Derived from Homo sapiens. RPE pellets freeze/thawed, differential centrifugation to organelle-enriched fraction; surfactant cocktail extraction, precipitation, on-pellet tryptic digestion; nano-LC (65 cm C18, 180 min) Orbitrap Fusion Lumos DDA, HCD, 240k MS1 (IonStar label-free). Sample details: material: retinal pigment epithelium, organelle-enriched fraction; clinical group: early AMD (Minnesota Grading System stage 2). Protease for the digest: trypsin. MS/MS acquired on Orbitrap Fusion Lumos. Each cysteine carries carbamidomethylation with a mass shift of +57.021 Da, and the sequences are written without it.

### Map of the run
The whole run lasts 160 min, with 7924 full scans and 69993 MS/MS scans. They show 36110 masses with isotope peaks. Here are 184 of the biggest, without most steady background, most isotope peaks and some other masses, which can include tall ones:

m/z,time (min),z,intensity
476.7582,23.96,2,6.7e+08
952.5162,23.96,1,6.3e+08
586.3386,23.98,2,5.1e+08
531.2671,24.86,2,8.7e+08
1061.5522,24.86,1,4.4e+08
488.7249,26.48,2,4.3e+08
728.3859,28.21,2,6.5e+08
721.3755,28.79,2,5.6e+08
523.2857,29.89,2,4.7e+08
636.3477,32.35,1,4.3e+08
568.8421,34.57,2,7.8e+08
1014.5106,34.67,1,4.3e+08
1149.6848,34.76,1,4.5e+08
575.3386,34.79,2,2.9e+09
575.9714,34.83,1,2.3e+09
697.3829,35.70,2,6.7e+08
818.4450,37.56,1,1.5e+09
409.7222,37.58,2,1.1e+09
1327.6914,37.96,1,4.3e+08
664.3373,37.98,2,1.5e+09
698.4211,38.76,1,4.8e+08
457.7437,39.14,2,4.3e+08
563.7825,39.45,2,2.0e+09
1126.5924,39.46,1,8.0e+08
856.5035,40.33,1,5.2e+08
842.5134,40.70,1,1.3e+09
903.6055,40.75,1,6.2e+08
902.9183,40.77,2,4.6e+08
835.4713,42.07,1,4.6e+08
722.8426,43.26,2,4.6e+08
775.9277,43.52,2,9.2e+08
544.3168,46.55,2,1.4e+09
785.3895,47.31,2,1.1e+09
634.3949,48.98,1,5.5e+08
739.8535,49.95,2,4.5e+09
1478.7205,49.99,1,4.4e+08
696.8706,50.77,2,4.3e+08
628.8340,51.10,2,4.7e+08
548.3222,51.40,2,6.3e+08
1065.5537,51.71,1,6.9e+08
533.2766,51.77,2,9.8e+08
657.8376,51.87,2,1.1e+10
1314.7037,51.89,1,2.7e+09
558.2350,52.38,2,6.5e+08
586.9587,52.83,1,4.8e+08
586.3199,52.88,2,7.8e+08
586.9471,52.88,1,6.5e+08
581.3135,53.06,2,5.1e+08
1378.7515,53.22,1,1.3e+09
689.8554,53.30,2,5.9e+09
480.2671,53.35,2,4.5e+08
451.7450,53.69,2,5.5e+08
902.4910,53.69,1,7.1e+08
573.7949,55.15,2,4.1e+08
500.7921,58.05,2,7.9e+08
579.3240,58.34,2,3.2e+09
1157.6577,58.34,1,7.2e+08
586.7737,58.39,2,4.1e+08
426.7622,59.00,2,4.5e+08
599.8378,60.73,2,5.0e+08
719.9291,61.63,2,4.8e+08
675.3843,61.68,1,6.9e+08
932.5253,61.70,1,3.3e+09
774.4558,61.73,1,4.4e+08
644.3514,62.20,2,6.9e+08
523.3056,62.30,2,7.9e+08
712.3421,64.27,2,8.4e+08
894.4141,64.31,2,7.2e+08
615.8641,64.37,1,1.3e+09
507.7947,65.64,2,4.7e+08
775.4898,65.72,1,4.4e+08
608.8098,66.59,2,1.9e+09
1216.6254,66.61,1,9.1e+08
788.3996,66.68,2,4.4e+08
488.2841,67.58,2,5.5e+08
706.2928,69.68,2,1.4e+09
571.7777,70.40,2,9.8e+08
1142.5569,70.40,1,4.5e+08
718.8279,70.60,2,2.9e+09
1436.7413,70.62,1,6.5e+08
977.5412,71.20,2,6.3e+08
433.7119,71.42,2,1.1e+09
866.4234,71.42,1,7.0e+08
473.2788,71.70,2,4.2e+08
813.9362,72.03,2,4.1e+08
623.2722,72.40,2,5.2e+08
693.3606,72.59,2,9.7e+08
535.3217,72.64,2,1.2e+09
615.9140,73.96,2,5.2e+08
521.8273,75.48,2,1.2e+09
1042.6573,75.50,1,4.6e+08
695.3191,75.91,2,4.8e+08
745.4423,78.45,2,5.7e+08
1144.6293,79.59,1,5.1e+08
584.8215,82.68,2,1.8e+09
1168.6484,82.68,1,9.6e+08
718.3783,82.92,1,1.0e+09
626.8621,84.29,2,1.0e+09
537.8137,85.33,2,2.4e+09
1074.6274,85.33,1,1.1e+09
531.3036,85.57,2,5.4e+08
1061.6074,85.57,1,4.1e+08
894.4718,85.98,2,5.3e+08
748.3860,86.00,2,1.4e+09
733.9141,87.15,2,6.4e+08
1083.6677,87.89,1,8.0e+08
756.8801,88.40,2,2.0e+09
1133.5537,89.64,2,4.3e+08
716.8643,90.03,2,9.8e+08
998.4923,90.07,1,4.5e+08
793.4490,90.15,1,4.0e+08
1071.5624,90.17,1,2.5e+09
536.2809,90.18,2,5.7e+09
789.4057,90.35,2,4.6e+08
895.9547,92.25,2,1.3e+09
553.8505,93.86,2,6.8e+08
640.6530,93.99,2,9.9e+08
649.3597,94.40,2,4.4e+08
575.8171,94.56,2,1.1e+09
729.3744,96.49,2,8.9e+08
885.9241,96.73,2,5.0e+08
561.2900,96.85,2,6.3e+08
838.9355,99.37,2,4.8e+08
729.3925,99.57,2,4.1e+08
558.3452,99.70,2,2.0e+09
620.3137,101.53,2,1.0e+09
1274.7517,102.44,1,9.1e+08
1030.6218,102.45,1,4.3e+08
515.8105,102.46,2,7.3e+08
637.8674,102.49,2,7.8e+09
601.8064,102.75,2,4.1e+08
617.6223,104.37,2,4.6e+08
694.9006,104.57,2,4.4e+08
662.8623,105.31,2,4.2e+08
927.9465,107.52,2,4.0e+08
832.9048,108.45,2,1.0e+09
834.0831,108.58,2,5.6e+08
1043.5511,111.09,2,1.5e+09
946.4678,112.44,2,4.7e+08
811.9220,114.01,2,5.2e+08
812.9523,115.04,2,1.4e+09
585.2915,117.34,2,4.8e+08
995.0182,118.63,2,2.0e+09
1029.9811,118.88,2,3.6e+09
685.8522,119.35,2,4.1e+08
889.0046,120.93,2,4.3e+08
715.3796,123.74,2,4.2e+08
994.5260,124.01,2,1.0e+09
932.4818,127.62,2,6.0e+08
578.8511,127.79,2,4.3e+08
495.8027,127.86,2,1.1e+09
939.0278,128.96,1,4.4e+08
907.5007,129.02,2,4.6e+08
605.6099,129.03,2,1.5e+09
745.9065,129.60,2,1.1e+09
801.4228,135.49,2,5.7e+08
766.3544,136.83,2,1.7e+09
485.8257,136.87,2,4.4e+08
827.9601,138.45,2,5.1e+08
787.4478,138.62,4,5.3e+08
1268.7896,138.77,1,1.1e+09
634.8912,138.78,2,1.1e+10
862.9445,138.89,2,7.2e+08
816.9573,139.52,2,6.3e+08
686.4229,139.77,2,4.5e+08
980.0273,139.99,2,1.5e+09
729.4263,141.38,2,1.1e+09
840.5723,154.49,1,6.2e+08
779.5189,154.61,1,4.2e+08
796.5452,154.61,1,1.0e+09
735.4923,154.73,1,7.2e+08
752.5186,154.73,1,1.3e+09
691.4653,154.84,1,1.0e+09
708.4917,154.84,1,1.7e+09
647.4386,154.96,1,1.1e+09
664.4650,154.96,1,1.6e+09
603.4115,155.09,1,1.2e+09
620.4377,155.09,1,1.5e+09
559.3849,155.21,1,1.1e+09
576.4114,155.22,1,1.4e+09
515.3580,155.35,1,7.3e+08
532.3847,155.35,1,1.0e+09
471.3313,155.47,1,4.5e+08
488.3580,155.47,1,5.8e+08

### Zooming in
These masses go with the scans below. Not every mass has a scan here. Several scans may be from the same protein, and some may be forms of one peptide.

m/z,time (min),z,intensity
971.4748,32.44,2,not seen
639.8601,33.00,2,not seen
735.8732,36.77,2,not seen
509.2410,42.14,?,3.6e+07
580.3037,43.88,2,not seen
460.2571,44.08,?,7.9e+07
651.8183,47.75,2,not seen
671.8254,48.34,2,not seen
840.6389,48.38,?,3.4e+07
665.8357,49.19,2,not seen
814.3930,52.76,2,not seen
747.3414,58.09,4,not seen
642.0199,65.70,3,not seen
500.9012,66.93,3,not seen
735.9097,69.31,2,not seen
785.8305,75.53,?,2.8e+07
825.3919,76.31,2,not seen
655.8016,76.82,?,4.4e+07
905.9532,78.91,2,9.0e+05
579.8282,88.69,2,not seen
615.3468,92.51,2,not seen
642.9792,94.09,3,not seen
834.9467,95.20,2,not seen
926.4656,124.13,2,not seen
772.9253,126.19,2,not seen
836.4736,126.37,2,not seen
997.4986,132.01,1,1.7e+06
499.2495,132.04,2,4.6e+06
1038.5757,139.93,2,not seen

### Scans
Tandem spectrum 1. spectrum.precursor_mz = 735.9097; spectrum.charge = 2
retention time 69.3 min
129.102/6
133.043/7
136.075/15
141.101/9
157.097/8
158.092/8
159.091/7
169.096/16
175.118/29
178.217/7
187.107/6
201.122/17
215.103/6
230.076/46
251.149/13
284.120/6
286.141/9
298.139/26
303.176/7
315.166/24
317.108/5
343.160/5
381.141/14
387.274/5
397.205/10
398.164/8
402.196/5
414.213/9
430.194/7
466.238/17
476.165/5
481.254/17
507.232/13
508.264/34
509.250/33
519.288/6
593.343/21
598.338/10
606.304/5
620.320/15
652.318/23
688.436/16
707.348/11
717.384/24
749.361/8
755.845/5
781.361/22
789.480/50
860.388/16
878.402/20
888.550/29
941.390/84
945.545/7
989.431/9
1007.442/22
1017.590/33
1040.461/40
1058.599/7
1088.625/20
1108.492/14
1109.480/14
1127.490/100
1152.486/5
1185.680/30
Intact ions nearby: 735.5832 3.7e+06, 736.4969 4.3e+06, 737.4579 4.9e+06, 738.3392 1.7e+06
Fragment ions:
mz,ion
175.12,y1
387.27,y3
688.44,y6
789.48,y7
888.55,y8
1017.59,y9
1088.63,y10
1185.68,y11
593.34,y11²⁺
157.10,b2
286.14,b3
158.09,y1-NH3
129.10,a2
298.14,EPA internal
397.21,PAEV internal
Assignment: VGEPAEVTTTVLVR
Conf.: 99%
From: Intercellular adhesion molecule 1 (ICAM1, P05362)

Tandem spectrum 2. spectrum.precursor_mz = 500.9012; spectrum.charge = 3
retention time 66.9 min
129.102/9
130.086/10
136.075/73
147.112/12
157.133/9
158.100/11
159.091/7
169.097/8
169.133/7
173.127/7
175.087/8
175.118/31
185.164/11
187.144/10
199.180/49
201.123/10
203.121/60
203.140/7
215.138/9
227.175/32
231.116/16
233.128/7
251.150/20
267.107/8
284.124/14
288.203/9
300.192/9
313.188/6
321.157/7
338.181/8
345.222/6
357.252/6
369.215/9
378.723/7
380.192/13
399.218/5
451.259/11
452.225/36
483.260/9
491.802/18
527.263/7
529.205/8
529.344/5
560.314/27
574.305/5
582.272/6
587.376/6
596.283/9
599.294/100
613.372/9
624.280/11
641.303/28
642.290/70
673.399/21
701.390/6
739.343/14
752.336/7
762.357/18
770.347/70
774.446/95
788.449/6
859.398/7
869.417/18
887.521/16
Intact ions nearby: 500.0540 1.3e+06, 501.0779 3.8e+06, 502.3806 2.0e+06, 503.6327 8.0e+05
Fragment ions:
mz,ion
175.12,y1
338.18,y2
452.23,y3
599.29,y4
762.36,y5
859.40,y6
251.15,b2
380.19,b3
527.26,b4
642.29,b5
739.34,b6
582.27,b9²⁺
321.16,y2-NH3
624.28,b5-H2O
529.21,HEFD internal
136.08,imm. Y
Assignment: IHEFDPYFNYR
Conf.: 99%
From: Dolichyl-diphosphooligosaccharide--protein glycosyltransferase subunit STT3A (STT3A, P46977)

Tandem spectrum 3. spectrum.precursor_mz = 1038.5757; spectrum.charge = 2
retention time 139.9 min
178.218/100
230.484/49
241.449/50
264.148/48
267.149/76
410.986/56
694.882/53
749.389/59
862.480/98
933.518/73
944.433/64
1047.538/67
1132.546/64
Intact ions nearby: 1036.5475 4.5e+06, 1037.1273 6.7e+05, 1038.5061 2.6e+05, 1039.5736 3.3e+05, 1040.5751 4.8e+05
Fragment ions:
mz,ion
749.39,b7
862.48,b8
933.52,b9
1047.54,b10
Assignment: ANHAELILANPSPVLIYQI
Conf.: 60%
From: Squalene monooxygenase (SQLE, Q14534), if the peptide is right

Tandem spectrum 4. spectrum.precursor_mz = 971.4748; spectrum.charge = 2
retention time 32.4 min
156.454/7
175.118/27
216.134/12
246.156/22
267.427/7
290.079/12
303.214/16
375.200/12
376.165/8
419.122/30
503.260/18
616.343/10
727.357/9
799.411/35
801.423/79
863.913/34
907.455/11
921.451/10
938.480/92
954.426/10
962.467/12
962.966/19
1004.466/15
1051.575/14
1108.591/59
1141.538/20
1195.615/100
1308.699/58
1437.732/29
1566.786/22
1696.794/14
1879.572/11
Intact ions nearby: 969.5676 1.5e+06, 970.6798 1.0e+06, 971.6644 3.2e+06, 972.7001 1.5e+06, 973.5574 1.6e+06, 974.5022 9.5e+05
Fragment ions:
mz,ion
175.12,y1
246.16,y2
375.20,y3
503.26,y4
616.34,y5
801.42,y7
938.48,y8
1051.58,y9
1108.59,y10
1195.62,y11
1308.70,y12
1437.73,y13
1566.79,y14
863.91,y15²⁺
216.13,b2
376.17,b3
1004.47,b9
1141.54,b10
1696.79,b15
921.45,y8-NH3
962.47,precursor-H2O²⁺
962.97,precursor-NH3²⁺
290.08,CE internal
419.12,CEE internal
Assignment: SKCEELSGLHGQLQEAR
Conf.: 99%
From: Ribosome-binding protein 1 (RRBP1, Q9P2E9)

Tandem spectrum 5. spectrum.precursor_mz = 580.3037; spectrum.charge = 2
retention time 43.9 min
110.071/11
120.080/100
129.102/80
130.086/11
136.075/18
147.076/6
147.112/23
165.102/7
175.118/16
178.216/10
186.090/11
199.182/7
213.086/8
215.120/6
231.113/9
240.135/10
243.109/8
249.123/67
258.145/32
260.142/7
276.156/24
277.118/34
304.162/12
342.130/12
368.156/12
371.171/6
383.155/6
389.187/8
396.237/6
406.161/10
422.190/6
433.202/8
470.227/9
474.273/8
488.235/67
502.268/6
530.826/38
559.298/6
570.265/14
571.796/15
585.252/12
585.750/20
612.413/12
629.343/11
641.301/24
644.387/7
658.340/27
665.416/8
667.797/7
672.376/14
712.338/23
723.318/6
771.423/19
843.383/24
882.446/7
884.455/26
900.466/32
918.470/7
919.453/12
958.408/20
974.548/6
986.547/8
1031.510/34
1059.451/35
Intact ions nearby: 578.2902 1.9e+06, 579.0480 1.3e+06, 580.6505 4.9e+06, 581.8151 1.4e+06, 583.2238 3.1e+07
Fragment ions:
mz,ion
147.11,y1
276.16,y2
488.24,y4
658.34,y6
771.42,y7
900.47,y8
1031.51,y9
260.14,b2
389.19,b3
502.27,b4
559.30,b5
672.38,b6
884.46,b8
129.10,y1-H2O
130.09,y1-NH3
258.15,y2-H2O
470.23,y4-H2O
882.45,y8-H2O
371.17,b3-H2O
474.27,a4
571.80,precursor-NH3²⁺
342.13,PDE internal
Assignment: KMEIGLPDEK
Conf.: 99%
From: Vesicle-fusing ATPase (NSF, P46459)

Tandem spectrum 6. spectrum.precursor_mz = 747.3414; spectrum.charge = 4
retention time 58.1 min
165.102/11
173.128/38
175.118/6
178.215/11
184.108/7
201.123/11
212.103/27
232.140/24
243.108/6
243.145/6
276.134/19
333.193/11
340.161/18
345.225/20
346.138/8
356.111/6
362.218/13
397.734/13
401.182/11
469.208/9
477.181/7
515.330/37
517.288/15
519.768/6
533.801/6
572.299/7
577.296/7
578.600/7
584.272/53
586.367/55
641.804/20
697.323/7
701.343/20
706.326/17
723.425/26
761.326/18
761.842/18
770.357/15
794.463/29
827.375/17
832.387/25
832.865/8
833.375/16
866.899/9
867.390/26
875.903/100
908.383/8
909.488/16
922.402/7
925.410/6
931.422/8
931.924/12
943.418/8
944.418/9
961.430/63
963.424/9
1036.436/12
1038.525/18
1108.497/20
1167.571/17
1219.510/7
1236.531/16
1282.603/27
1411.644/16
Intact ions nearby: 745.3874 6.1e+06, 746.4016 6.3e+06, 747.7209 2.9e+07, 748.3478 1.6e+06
Fragment ions:
mz,ion
175.12,y1
232.14,y2
345.23,y3
515.33,y5
586.37,y6
723.43,y7
362.22,y7²⁺
794.46,y8
397.73,y8²⁺
909.49,y9
1038.53,y10
519.77,y10²⁺
1167.57,y11
1282.60,y12
641.80,y12²⁺
1411.64,y13
706.33,y13²⁺
770.36,y14²⁺
827.38,y15²⁺
875.90,y16²⁺
584.27,y16³⁺
201.12,b2
572.30,b5
701.34,b6
832.39,b7
961.43,b8
1108.50,b9
697.32,y13-H2O²⁺
761.84,y14-NH3²⁺
866.90,y16-H2O²⁺
867.39,y16-NH3²⁺
931.42,y17-NH3²⁺
943.42,b8-H2O
173.13,a2
184.11,PN-CO internal
212.10,PN internal
243.11,NQ internal
243.15,NK internal
276.13,FQ internal
340.16,QPN internal
931.92,y17-NH3²⁺ isotope
944.42,b8-H2O isotope
Assignment: SLNKEEMEFQPNQEDEEDAHAGIIGR
Conf.: 99%
From: Bestrophin-1 (BEST1, O76090)

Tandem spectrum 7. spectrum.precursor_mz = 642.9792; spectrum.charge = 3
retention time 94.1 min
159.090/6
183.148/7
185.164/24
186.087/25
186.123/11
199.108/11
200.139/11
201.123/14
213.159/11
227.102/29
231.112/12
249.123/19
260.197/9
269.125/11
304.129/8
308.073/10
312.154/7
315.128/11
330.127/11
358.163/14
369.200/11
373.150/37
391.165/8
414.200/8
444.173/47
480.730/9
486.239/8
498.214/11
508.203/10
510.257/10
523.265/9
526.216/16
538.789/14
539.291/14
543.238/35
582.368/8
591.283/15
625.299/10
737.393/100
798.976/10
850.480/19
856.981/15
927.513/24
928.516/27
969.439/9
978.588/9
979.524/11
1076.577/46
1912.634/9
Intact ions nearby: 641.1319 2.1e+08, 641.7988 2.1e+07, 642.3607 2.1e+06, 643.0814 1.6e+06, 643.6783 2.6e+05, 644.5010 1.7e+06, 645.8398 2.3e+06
Fragment ions:
mz,ion
260.20,y2
737.39,y6
369.20,y6²⁺
850.48,y7
979.52,y8
1076.58,y9
538.79,y9²⁺
391.17,b3
373.15,b3-H2O
486.24,b4-H2O
249.12,a2
539.29,y9²⁺ isotope
Assignment: EFNLTDMPEIPENHLK
Conf.: 90%
From: Bestrophin-1 (BEST1, O76090)

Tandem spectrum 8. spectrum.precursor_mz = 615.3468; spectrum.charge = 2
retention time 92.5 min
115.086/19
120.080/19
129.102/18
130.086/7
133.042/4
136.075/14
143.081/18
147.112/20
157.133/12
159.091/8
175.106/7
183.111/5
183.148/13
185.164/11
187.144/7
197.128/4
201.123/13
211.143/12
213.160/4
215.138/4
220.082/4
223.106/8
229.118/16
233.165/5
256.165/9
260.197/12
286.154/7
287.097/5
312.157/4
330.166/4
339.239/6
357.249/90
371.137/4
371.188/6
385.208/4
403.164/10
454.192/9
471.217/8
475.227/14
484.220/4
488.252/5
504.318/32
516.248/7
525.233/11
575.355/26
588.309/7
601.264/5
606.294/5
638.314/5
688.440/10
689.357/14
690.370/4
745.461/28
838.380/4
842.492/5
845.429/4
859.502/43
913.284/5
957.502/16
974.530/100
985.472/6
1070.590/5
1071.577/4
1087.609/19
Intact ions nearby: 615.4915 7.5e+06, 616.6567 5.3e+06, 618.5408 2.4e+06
Fragment ions:
mz,ion
147.11,y1
260.20,y2
357.25,y3
504.32,y4
575.36,y5
688.44,y6
745.46,y7
859.50,y8
974.53,y9
1087.61,y10
143.08,b2
256.17,b3
371.19,b4
129.10,y1-H2O
130.09,y1-NH3
339.24,y3-H2O
957.50,y9-NH3
1070.59,y10-NH3
525.23,b6-NH3
638.31,b7-NH3
115.09,a2
183.15,PL-CO internal
201.12,ID-CO internal
211.14,PL internal
229.12,ID internal
287.10,DNG internal
120.08,imm. F
Assignment: AAIDNGLAFPLK
Conf.: 99%
From: Phosphatidylinositol 4-kinase type 2-alpha (PI4K2A, Q9BTU6)

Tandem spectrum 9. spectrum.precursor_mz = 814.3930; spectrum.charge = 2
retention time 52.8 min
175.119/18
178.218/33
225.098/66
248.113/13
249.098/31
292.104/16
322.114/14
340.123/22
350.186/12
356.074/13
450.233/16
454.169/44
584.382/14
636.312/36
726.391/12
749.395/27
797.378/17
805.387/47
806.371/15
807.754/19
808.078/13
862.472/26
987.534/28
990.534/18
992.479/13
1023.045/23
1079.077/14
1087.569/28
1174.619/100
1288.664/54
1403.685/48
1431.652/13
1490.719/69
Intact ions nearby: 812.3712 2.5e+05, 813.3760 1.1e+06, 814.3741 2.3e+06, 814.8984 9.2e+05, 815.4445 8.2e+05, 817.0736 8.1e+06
Fragment ions:
mz,ion
175.12,y1
450.23,y4
636.31,y5
749.40,y6
862.47,y7
990.53,y8
1174.62,y10
1288.66,y11
1403.69,y12
1490.72,y13
225.10,b2
340.12,b3
454.17,b4
992.48,b9
322.11,b3-H2O
805.39,precursor-H2O²⁺
Assignment: HSDNPSQLIWTSSR
Conf.: 99%
From: 3-keto-steroid reductase/17-beta-hydroxysteroid dehydrogenase 7 (HSD17B7, P56937)

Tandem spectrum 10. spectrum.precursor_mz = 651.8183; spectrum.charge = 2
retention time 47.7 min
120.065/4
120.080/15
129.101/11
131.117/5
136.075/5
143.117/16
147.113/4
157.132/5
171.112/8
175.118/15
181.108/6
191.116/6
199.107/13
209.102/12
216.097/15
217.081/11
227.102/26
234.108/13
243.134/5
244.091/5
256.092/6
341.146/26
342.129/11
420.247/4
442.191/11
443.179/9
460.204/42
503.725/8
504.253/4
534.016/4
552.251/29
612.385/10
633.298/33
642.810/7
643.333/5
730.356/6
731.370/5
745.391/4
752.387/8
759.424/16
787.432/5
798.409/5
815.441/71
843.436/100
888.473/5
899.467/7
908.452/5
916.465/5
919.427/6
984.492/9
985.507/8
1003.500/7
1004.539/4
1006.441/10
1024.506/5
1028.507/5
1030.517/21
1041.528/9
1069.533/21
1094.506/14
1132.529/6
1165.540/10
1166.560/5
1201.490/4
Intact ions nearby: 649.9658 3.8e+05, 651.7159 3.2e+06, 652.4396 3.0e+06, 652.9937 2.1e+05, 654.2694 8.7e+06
Fragment ions:
mz,ion
120.07,y1
234.11,y2
460.20,y4
504.25,b4
633.30,b5
730.36,b6
843.44,b7
1069.53,b9
216.10,y2-H2O
217.08,y2-NH3
442.19,y4-H2O
443.18,y4-NH3
815.44,a7
642.81,precursor-H2O²⁺
341.15,PEN internal
120.08,imm. F
Assignment: RFEAEPLPENT
Conf.: 99%
From: Phosphatidylinositol 4-kinase type 2-alpha (PI4K2A, Q9BTU6)

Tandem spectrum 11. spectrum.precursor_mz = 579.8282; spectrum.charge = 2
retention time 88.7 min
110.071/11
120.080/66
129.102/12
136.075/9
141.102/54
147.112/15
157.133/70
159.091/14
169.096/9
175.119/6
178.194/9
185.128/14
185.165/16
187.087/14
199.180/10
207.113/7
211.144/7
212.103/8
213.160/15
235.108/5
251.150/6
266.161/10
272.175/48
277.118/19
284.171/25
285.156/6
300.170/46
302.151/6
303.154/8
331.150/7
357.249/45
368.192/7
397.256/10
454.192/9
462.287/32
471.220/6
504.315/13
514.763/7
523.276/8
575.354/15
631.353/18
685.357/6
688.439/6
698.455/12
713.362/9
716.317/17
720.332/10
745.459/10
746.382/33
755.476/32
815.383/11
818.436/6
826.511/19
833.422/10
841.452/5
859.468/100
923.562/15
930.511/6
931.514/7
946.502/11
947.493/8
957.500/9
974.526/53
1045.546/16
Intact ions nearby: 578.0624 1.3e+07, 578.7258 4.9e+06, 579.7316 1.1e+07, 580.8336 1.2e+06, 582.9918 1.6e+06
Against scan 8, the neutral mass is about 71.04 Da lighter. Shared peaks include that scan's y1, y3, y4, y5, y6, y7 and y9. Shifted by that mass: that scan's b3 to 185.13 (b2 here).
Fragment ions:
mz,ion
147.11,y1
357.25,y3
504.32,y4
575.35,y5
688.44,y6
745.46,y7
974.53,y9
185.13,b2
471.22,b5
129.10,y1-H2O
957.50,y9-NH3
454.19,b5-NH3
157.13,a2
285.16,NGL internal
120.08,imm. F
Assignment: AIDNGLAFPLK
Conf.: 99%
From: Phosphatidylinositol 4-kinase type 2-alpha (PI4K2A, Q9BTU6)

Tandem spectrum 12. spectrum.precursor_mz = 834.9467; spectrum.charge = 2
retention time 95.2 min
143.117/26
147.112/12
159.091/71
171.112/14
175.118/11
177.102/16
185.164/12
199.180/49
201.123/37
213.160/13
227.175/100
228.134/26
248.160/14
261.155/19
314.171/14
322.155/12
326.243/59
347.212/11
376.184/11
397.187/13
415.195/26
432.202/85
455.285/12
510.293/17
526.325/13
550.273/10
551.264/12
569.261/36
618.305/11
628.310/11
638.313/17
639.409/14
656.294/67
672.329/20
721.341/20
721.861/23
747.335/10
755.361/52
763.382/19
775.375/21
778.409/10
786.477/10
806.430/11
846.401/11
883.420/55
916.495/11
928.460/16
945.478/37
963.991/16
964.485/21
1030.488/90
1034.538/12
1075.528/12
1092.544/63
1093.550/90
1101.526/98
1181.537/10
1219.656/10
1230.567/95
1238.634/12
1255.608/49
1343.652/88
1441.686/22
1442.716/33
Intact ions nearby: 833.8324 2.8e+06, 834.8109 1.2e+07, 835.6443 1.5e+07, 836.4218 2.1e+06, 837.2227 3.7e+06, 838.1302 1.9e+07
Fragment ions:
mz,ion
175.12,y1
432.20,y3
569.26,y4
656.29,y5
755.36,y6
883.42,y7
1030.49,y8
1101.53,y9
551.26,y9²⁺
1230.57,y10
1343.65,y11
672.33,y11²⁺
1442.72,y12
721.86,y12²⁺
778.41,y13²⁺
227.18,b2
326.24,b3
639.41,b6
786.48,b7
199.18,a2
185.16,LV-CO internal
213.16,LV internal
228.13,QV internal
314.17,LEA internal
455.29,LVLE internal
Assignment: LLVLEAFQVSHPCR
Conf.: 99%
From: Maleylacetoacetate isomerase (GSTZ1, O43708)
Probably mixed in: EVWYFGLHYVDNK [z=2] - y1 147.11, y2 261.16, y3 376.18, b3 415.20, y5 638.31, y6 775.38, y8 945.48, y9 1092.54, y10 1255.61, y11 1441.69

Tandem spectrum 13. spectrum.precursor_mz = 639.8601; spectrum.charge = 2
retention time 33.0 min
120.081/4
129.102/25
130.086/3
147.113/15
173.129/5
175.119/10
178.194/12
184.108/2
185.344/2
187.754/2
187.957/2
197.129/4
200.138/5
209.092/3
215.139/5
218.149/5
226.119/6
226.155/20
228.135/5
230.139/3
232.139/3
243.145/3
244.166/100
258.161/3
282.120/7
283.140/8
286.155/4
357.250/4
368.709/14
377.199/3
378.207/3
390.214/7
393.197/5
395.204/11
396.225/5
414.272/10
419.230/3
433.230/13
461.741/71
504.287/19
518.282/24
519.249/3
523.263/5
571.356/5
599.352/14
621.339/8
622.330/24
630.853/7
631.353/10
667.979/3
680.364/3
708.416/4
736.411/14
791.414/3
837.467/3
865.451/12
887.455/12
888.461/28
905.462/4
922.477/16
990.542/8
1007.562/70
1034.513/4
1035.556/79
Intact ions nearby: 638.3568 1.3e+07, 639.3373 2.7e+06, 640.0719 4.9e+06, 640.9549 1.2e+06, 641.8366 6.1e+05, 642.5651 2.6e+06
Fragment ions:
mz,ion
147.11,y1
244.17,y2
357.25,y3
414.27,y4
599.35,b5
736.41,b6
368.71,b6²⁺
865.45,b7
433.23,b7²⁺
922.48,b8
461.74,b8²⁺
1035.56,b9
518.28,b9²⁺
129.10,y1-H2O
130.09,y1-NH3
226.16,y2-H2O
571.36,a5
708.42,a6
1007.56,a9
630.85,precursor-H2O²⁺
631.35,precursor-NH3²⁺
Assignment: RESLLHEGLPK
Conf.: 99%
From: Bestrophin-1 (BEST1, O76090)

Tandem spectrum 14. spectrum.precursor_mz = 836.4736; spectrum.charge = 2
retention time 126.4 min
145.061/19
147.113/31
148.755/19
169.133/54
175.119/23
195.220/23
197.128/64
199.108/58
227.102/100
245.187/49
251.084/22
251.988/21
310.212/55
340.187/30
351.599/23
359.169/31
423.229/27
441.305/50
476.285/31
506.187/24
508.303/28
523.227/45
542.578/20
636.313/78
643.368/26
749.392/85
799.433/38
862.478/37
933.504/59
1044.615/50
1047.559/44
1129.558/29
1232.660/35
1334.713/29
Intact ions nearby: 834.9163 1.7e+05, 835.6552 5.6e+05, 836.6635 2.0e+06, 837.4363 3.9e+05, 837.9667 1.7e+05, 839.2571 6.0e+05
Fragment ions:
mz,ion
245.19,y2
441.31,y4
523.23,b5
636.31,b6
749.39,b7
862.48,b8
933.50,b9
1047.56,b10
423.23,b8-NH3²⁺
310.21,PVL internal
Assignment: ANHAELILANPSPVLI
Conf.: 99%
From: Squalene monooxygenase (SQLE, Q14534)

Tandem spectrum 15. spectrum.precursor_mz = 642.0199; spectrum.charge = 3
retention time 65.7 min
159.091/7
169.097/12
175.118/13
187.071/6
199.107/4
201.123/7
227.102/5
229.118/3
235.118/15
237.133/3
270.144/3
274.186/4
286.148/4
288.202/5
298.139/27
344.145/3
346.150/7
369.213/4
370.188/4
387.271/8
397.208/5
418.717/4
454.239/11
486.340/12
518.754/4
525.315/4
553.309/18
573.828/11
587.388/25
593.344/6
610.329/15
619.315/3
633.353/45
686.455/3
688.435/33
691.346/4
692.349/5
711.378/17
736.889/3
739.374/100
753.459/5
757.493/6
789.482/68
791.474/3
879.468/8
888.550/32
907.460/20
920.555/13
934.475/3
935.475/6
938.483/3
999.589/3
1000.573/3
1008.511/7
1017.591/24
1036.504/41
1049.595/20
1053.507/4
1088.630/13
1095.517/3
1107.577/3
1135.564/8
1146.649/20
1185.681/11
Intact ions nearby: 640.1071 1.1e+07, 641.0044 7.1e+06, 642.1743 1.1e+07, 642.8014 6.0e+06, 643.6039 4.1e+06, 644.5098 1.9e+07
Against scan 1, the neutral mass is about 453.23 Da heavier. Recurring here: scan 1's y3, y6, y7, y8, y9, y10, y11 and y11²⁺. Shifted by that mass: scan 1's b2 to 610.33 (b6 here), b3 to 739.37 (b7 here).
Fragment ions:
mz,ion
175.12,y1
274.19,y2
387.27,y3
486.34,y4
587.39,y5
688.44,y6
789.48,y7
888.55,y8
1017.59,y9
1088.63,y10
1185.68,y11
593.34,y11²⁺
286.15,b2
454.24,b4
553.31,b5
610.33,b6
739.37,b7
370.19,b7²⁺
418.72,b8²⁺
907.46,b9
1036.50,b10
518.75,b10²⁺
1135.56,b11
999.59,y9-H2O
1000.57,y9-NH3
525.32,a5
711.38,a7
879.47,a9
1008.51,a10
1107.58,a11
169.10,PA internal
187.07,GE internal
199.11,EP-CO internal
201.12,VT internal
227.10,EP internal
229.12,EV internal
298.14,EPA internal
397.21,EPAV internal
Assignment: REPAVGEPAEVTTTVLVR
Conf.: 99%
From: Intercellular adhesion molecule 1 (ICAM1, P05362)

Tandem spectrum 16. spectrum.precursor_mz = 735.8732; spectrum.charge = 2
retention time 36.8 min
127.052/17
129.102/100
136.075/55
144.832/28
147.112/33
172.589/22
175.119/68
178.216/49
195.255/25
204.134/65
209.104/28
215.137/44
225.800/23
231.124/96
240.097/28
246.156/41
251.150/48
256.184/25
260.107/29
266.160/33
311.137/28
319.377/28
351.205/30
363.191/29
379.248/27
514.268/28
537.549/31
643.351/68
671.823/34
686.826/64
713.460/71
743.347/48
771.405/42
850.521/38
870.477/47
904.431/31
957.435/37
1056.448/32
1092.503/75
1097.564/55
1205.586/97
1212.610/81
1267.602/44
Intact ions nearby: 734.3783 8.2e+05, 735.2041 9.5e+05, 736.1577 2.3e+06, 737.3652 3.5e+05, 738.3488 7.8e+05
Fragment ions:
mz,ion
147.11,y1
204.13,y2
351.21,y3
514.27,y4
904.43,y8
1092.50,y10
1205.59,y11
671.82,y12²⁺
266.16,b2
379.25,b3
1267.60,b11
129.10,y1-H2O
136.08,imm. Y
Assignment: KHLTSMATSYFGK
Conf.: 99%
From: Golgi apparatus membrane protein TVP23 homolog B (TVP23B, Q9NYZ1) (or a close relative)

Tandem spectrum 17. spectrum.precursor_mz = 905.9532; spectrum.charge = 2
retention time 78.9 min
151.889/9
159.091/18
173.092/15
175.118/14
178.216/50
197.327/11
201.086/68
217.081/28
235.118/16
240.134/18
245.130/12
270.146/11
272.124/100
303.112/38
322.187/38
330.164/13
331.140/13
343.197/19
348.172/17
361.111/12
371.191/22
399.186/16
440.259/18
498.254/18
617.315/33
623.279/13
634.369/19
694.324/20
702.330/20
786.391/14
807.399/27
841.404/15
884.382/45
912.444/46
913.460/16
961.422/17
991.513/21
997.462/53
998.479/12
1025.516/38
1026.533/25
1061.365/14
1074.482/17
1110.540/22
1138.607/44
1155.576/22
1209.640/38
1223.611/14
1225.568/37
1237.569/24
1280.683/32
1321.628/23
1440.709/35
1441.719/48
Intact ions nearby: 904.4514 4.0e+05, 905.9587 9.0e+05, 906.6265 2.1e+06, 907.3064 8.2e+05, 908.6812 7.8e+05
Fragment ions:
mz,ion
348.17,y3
617.32,y6
841.40,y8
912.44,y9
1025.52,y10
1138.61,y11
1209.64,y12
1280.68,y13
1440.71,y14
201.09,b2
272.12,b3
371.19,b4
330.16,y3-H2O
173.09,a2
343.20,a4
270.15,PTA internal
303.11,CAA internal
331.14,AVC internal
399.19,PTAE internal
498.25,PTAEV internal
1441.72,y14 isotope
Assignment: AEAVCAALLASHPTAEVT
Conf.: 99%
From: 3-keto-steroid reductase/17-beta-hydroxysteroid dehydrogenase 7 (HSD17B7, P56937)

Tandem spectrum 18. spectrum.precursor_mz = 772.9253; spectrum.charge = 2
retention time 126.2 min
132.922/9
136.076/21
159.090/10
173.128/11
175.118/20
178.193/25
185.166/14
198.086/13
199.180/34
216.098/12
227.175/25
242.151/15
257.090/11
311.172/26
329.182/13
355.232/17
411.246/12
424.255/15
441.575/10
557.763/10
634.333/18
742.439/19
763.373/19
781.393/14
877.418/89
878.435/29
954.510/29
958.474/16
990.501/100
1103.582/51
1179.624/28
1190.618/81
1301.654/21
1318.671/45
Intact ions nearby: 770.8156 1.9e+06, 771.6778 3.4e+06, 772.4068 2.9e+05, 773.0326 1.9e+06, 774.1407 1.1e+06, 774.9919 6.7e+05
Fragment ions:
mz,ion
175.12,y1
634.33,y5
763.37,y6
877.42,y7
990.50,y8
1103.58,y9
1190.62,y10
1318.67,y11
227.18,b2
355.23,b3
1301.65,y11-NH3
424.26,b4-H2O
199.18,a2
198.09,QS-H2O internal
216.10,QS internal
242.15,LQ internal
311.17,LQS-H2O internal
329.18,LQS internal
Assignment: LLQSLLNEMNTLR
Conf.: 99%
From: Bestrophin-1 (BEST1, O76090)

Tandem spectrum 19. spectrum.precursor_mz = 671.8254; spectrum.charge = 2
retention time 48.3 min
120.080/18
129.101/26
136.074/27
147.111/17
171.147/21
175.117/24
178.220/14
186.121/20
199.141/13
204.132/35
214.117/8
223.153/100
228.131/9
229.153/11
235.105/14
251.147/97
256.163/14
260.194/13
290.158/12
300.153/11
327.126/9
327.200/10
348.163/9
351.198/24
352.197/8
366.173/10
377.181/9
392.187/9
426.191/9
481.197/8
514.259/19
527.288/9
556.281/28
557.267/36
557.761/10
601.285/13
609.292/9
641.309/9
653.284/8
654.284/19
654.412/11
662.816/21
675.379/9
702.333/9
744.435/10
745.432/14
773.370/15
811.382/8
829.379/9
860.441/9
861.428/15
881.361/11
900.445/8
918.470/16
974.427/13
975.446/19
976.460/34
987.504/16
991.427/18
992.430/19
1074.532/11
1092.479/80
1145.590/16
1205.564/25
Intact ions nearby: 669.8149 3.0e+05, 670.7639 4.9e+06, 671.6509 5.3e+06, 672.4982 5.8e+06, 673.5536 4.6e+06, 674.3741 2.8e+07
Against scan 16, the neutral mass is about 128.10 Da lighter. Recurring here: that scan's y1, y2, y3, y4, y10 and y11. Moved by the same mass: that scan's b3 to 251.15 (b2 here).
Fragment ions:
mz,ion
147.11,y1
204.13,y2
351.20,y3
514.26,y4
601.29,y5
702.33,y6
773.37,y7
1092.48,y10
1205.56,y11
251.15,b2
352.20,b3
641.31,b6
829.38,b8
992.43,b9
129.10,y1-H2O
186.12,y2-H2O
974.43,b9-H2O
223.15,a2
662.82,precursor-H2O²⁺
120.08,imm. F
136.07,imm. Y
Assignment: HLTSMATSYFGK
Conf.: 99%
From: Golgi apparatus membrane protein TVP23 homolog B (TVP23B, Q9NYZ1) (or a close relative)

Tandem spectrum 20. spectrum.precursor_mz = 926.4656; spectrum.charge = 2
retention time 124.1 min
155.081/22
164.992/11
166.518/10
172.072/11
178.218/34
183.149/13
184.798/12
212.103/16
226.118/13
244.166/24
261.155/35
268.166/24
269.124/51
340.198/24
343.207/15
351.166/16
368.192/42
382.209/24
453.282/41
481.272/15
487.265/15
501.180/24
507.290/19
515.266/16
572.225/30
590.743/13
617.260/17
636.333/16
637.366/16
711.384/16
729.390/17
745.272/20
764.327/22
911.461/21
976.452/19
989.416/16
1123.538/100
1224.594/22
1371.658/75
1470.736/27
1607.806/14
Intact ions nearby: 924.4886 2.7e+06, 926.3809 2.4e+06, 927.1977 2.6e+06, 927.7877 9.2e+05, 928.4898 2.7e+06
Fragment ions:
mz,ion
261.16,y2
507.29,y4
636.33,y5
911.46,y7
1123.54,y9
1224.59,y10
1371.66,y11
1470.74,y12
382.21,b4
481.27,b5
729.39,b7
711.38,b7-H2O
183.15,a2
453.28,a5
172.07,NG internal
212.10,PN internal
269.12,PNG internal
368.19,PNGV internal
764.33,PDFQEF internal
Assignment: LPNGVFTPDFQEFVNK
Conf.: 99%
From: Dual specificity mitogen-activated protein kinase kinase 2 (MAP2K2, P36507)

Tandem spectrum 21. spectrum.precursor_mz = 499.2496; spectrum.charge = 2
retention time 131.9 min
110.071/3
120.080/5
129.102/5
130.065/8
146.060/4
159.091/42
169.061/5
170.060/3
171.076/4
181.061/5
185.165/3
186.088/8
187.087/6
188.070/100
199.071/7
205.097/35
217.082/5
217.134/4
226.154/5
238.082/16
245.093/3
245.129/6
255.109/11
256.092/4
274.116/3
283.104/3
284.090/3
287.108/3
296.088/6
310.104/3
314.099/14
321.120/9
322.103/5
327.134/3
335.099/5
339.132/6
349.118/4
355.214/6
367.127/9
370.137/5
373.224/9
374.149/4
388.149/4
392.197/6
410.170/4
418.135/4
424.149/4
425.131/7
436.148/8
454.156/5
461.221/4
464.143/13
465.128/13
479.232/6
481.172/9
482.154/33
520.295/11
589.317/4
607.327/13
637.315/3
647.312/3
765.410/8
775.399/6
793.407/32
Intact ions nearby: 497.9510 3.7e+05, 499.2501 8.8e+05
Fragment ions:
mz,ion
205.10,y1
226.15,b2
373.22,b3
520.30,b4
607.33,b5
793.41,b6
187.09,y1-H2O
355.21,b3-H2O
589.32,b5-H2O
775.40,b6-H2O
765.41,a6
392.20,PFF internal
479.23,PFFS internal
120.08,imm. F
159.09,imm. W
Assignment: KPFFSWW
Conf.: 99%
From: Phosphatidylinositol 4-kinase type 2-alpha (PI4K2A, Q9BTU6)

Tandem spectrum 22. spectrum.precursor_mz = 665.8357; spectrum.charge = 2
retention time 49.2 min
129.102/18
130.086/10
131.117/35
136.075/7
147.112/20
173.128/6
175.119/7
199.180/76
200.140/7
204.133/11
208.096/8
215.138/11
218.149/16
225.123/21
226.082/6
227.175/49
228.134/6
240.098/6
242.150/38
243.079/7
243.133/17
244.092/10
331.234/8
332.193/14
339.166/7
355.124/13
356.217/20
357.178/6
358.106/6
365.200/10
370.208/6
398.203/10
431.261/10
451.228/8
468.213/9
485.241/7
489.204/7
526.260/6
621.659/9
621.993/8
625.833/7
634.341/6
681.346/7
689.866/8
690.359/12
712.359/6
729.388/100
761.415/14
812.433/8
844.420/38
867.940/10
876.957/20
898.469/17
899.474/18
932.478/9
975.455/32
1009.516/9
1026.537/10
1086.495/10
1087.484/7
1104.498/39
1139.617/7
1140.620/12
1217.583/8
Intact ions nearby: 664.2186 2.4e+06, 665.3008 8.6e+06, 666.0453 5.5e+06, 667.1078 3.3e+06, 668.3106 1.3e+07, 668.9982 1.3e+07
Fragment ions:
mz,ion
147.11,y1
204.13,y2
332.19,y3
431.26,y4
729.39,y7
365.20,y7²⁺
844.42,y8
975.46,y9
1104.50,y10
1217.58,y11
227.18,b2
356.22,b3
129.10,y1-H2O
130.09,y1-NH3
712.36,y7-NH3
1086.50,y10-H2O
199.18,a2
200.14,VQ-CO internal
215.14,LE-CO internal
225.12,LE-H2O internal
228.13,VQ internal
243.13,LE internal
398.20,PSNV internal
489.20,LEMD internal
526.26,PSNVQ internal
Assignment: ILEMDPSNVQGK
Conf.: 99%
From: Protein O-mannosyl-transferase TMTC3 (TMTC3, Q6ZXV5)
Probably mixed in: LQENLQQLQHSTNQLAK [z=3] - y2 218.15, b2 242.15, y3 331.23, y7 761.42, y8 898.47, y9 1026.54, y10 1139.62

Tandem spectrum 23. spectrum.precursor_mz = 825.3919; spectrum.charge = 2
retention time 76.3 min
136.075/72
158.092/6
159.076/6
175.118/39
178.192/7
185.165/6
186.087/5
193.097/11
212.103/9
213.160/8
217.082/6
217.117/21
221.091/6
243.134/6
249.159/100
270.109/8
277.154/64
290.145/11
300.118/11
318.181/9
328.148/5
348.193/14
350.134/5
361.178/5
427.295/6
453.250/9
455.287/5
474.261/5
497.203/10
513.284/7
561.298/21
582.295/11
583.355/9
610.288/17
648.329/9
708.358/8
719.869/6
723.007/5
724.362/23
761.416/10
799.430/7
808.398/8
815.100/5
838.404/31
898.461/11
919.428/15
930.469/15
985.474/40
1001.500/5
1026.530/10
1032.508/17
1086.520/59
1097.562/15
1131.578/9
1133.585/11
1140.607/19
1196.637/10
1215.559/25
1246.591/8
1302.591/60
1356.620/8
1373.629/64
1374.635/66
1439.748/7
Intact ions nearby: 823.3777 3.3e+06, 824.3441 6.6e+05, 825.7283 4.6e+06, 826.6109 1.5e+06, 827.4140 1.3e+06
Fragment ions:
mz,ion
175.12,y1
290.15,y2
561.30,y5
724.36,y6
838.40,y7
985.47,y8
1086.52,y9
1215.56,y10
1302.59,y11
1373.63,y12
277.15,b2
348.19,b3
158.09,y1-NH3
249.16,a2
159.08,AS internal
217.08,SE internal
136.08,imm. Y
1374.64,y12 isotope
Assignment: YLASETFNYSAIDR
Conf.: 99%
From: Phosphatidylinositol 4-kinase type 2-alpha (PI4K2A, Q9BTU6)

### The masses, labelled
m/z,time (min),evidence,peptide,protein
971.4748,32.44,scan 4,SKCEELSGLHGQLQEAR,RRBP1
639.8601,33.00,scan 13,RESLLHEGLPK,BEST1
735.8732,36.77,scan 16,KHLTSMATSYFGK,TVP23B (or a close relative)
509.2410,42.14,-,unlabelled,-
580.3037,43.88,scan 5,KMEIGLPDEK,NSF
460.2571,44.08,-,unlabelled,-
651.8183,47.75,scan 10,RFEAEPLPENT,PI4K2A
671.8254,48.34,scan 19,HLTSMATSYFGK,TVP23B (or a close relative)
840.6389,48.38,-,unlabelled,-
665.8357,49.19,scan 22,ILEMDPSNVQGK,TMTC3
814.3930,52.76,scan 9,HSDNPSQLIWTSSR,HSD17B7
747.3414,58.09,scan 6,SLNKEEMEFQPNQEDEEDAHAGIIGR,BEST1
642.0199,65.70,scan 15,REPAVGEPAEVTTTVLVR,ICAM1
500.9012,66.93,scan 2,IHEFDPYFNYR,STT3A
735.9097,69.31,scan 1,VGEPAEVTTTVLVR,ICAM1
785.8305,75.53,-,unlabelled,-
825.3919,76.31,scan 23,YLASETFNYSAIDR,PI4K2A
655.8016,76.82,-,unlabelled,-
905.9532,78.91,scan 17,AEAVCAALLASHPTAEVT,HSD17B7
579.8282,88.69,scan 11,AIDNGLAFPLK,PI4K2A
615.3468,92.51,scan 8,AAIDNGLAFPLK,PI4K2A
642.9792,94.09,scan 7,EFNLTDMPEIPENHLK,BEST1
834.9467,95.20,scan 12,LLVLEAFQVSHPCR,GSTZ1
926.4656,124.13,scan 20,LPNGVFTPDFQEFVNK,MAP2K2
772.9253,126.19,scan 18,LLQSLLNEMNTLR,BEST1
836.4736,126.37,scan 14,ANHAELILANPSPVLI,SQLE
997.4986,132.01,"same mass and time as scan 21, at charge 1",KPFFSWW,PI4K2A
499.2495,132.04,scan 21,KPFFSWW,PI4K2A
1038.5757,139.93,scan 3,ANHAELILANPSPVLIYQI (uncertain),"SQLE, if the peptide is right"

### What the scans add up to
- Scans 1 and 15: 2 peptides of Intercellular adhesion molecule 1 (ICAM1, P05362). These scans cover residues 159-176 of its 532 residues.
- Scans 6, 7, 13 and 18: 4 peptides of Bestrophin-1 (BEST1, O76090). These scans cover residues 206-218, 367-392, 417-427 and 538-553 of its 585 residues.
- Scans 8, 10, 11, 21 and 23: 5 peptides of Phosphatidylinositol 4-kinase type 2-alpha (PI4K2A, Q9BTU6). These scans cover residues 215-228, 276-286, 343-354 and 473-479 of its 479 residues.
- Scans 9 and 17: 2 peptides of 3-keto-steroid reductase/17-beta-hydroxysteroid dehydrogenase 7 (HSD17B7, P56937). These scans cover residues 41-58 and 159-172 of its 341 residues.
- Scans 16 and 19: 2 peptides of Golgi apparatus membrane protein TVP23 homolog B (TVP23B, Q9NYZ1). These scans cover residues 180-192 of its 205 residues. Each could also come from a close relative.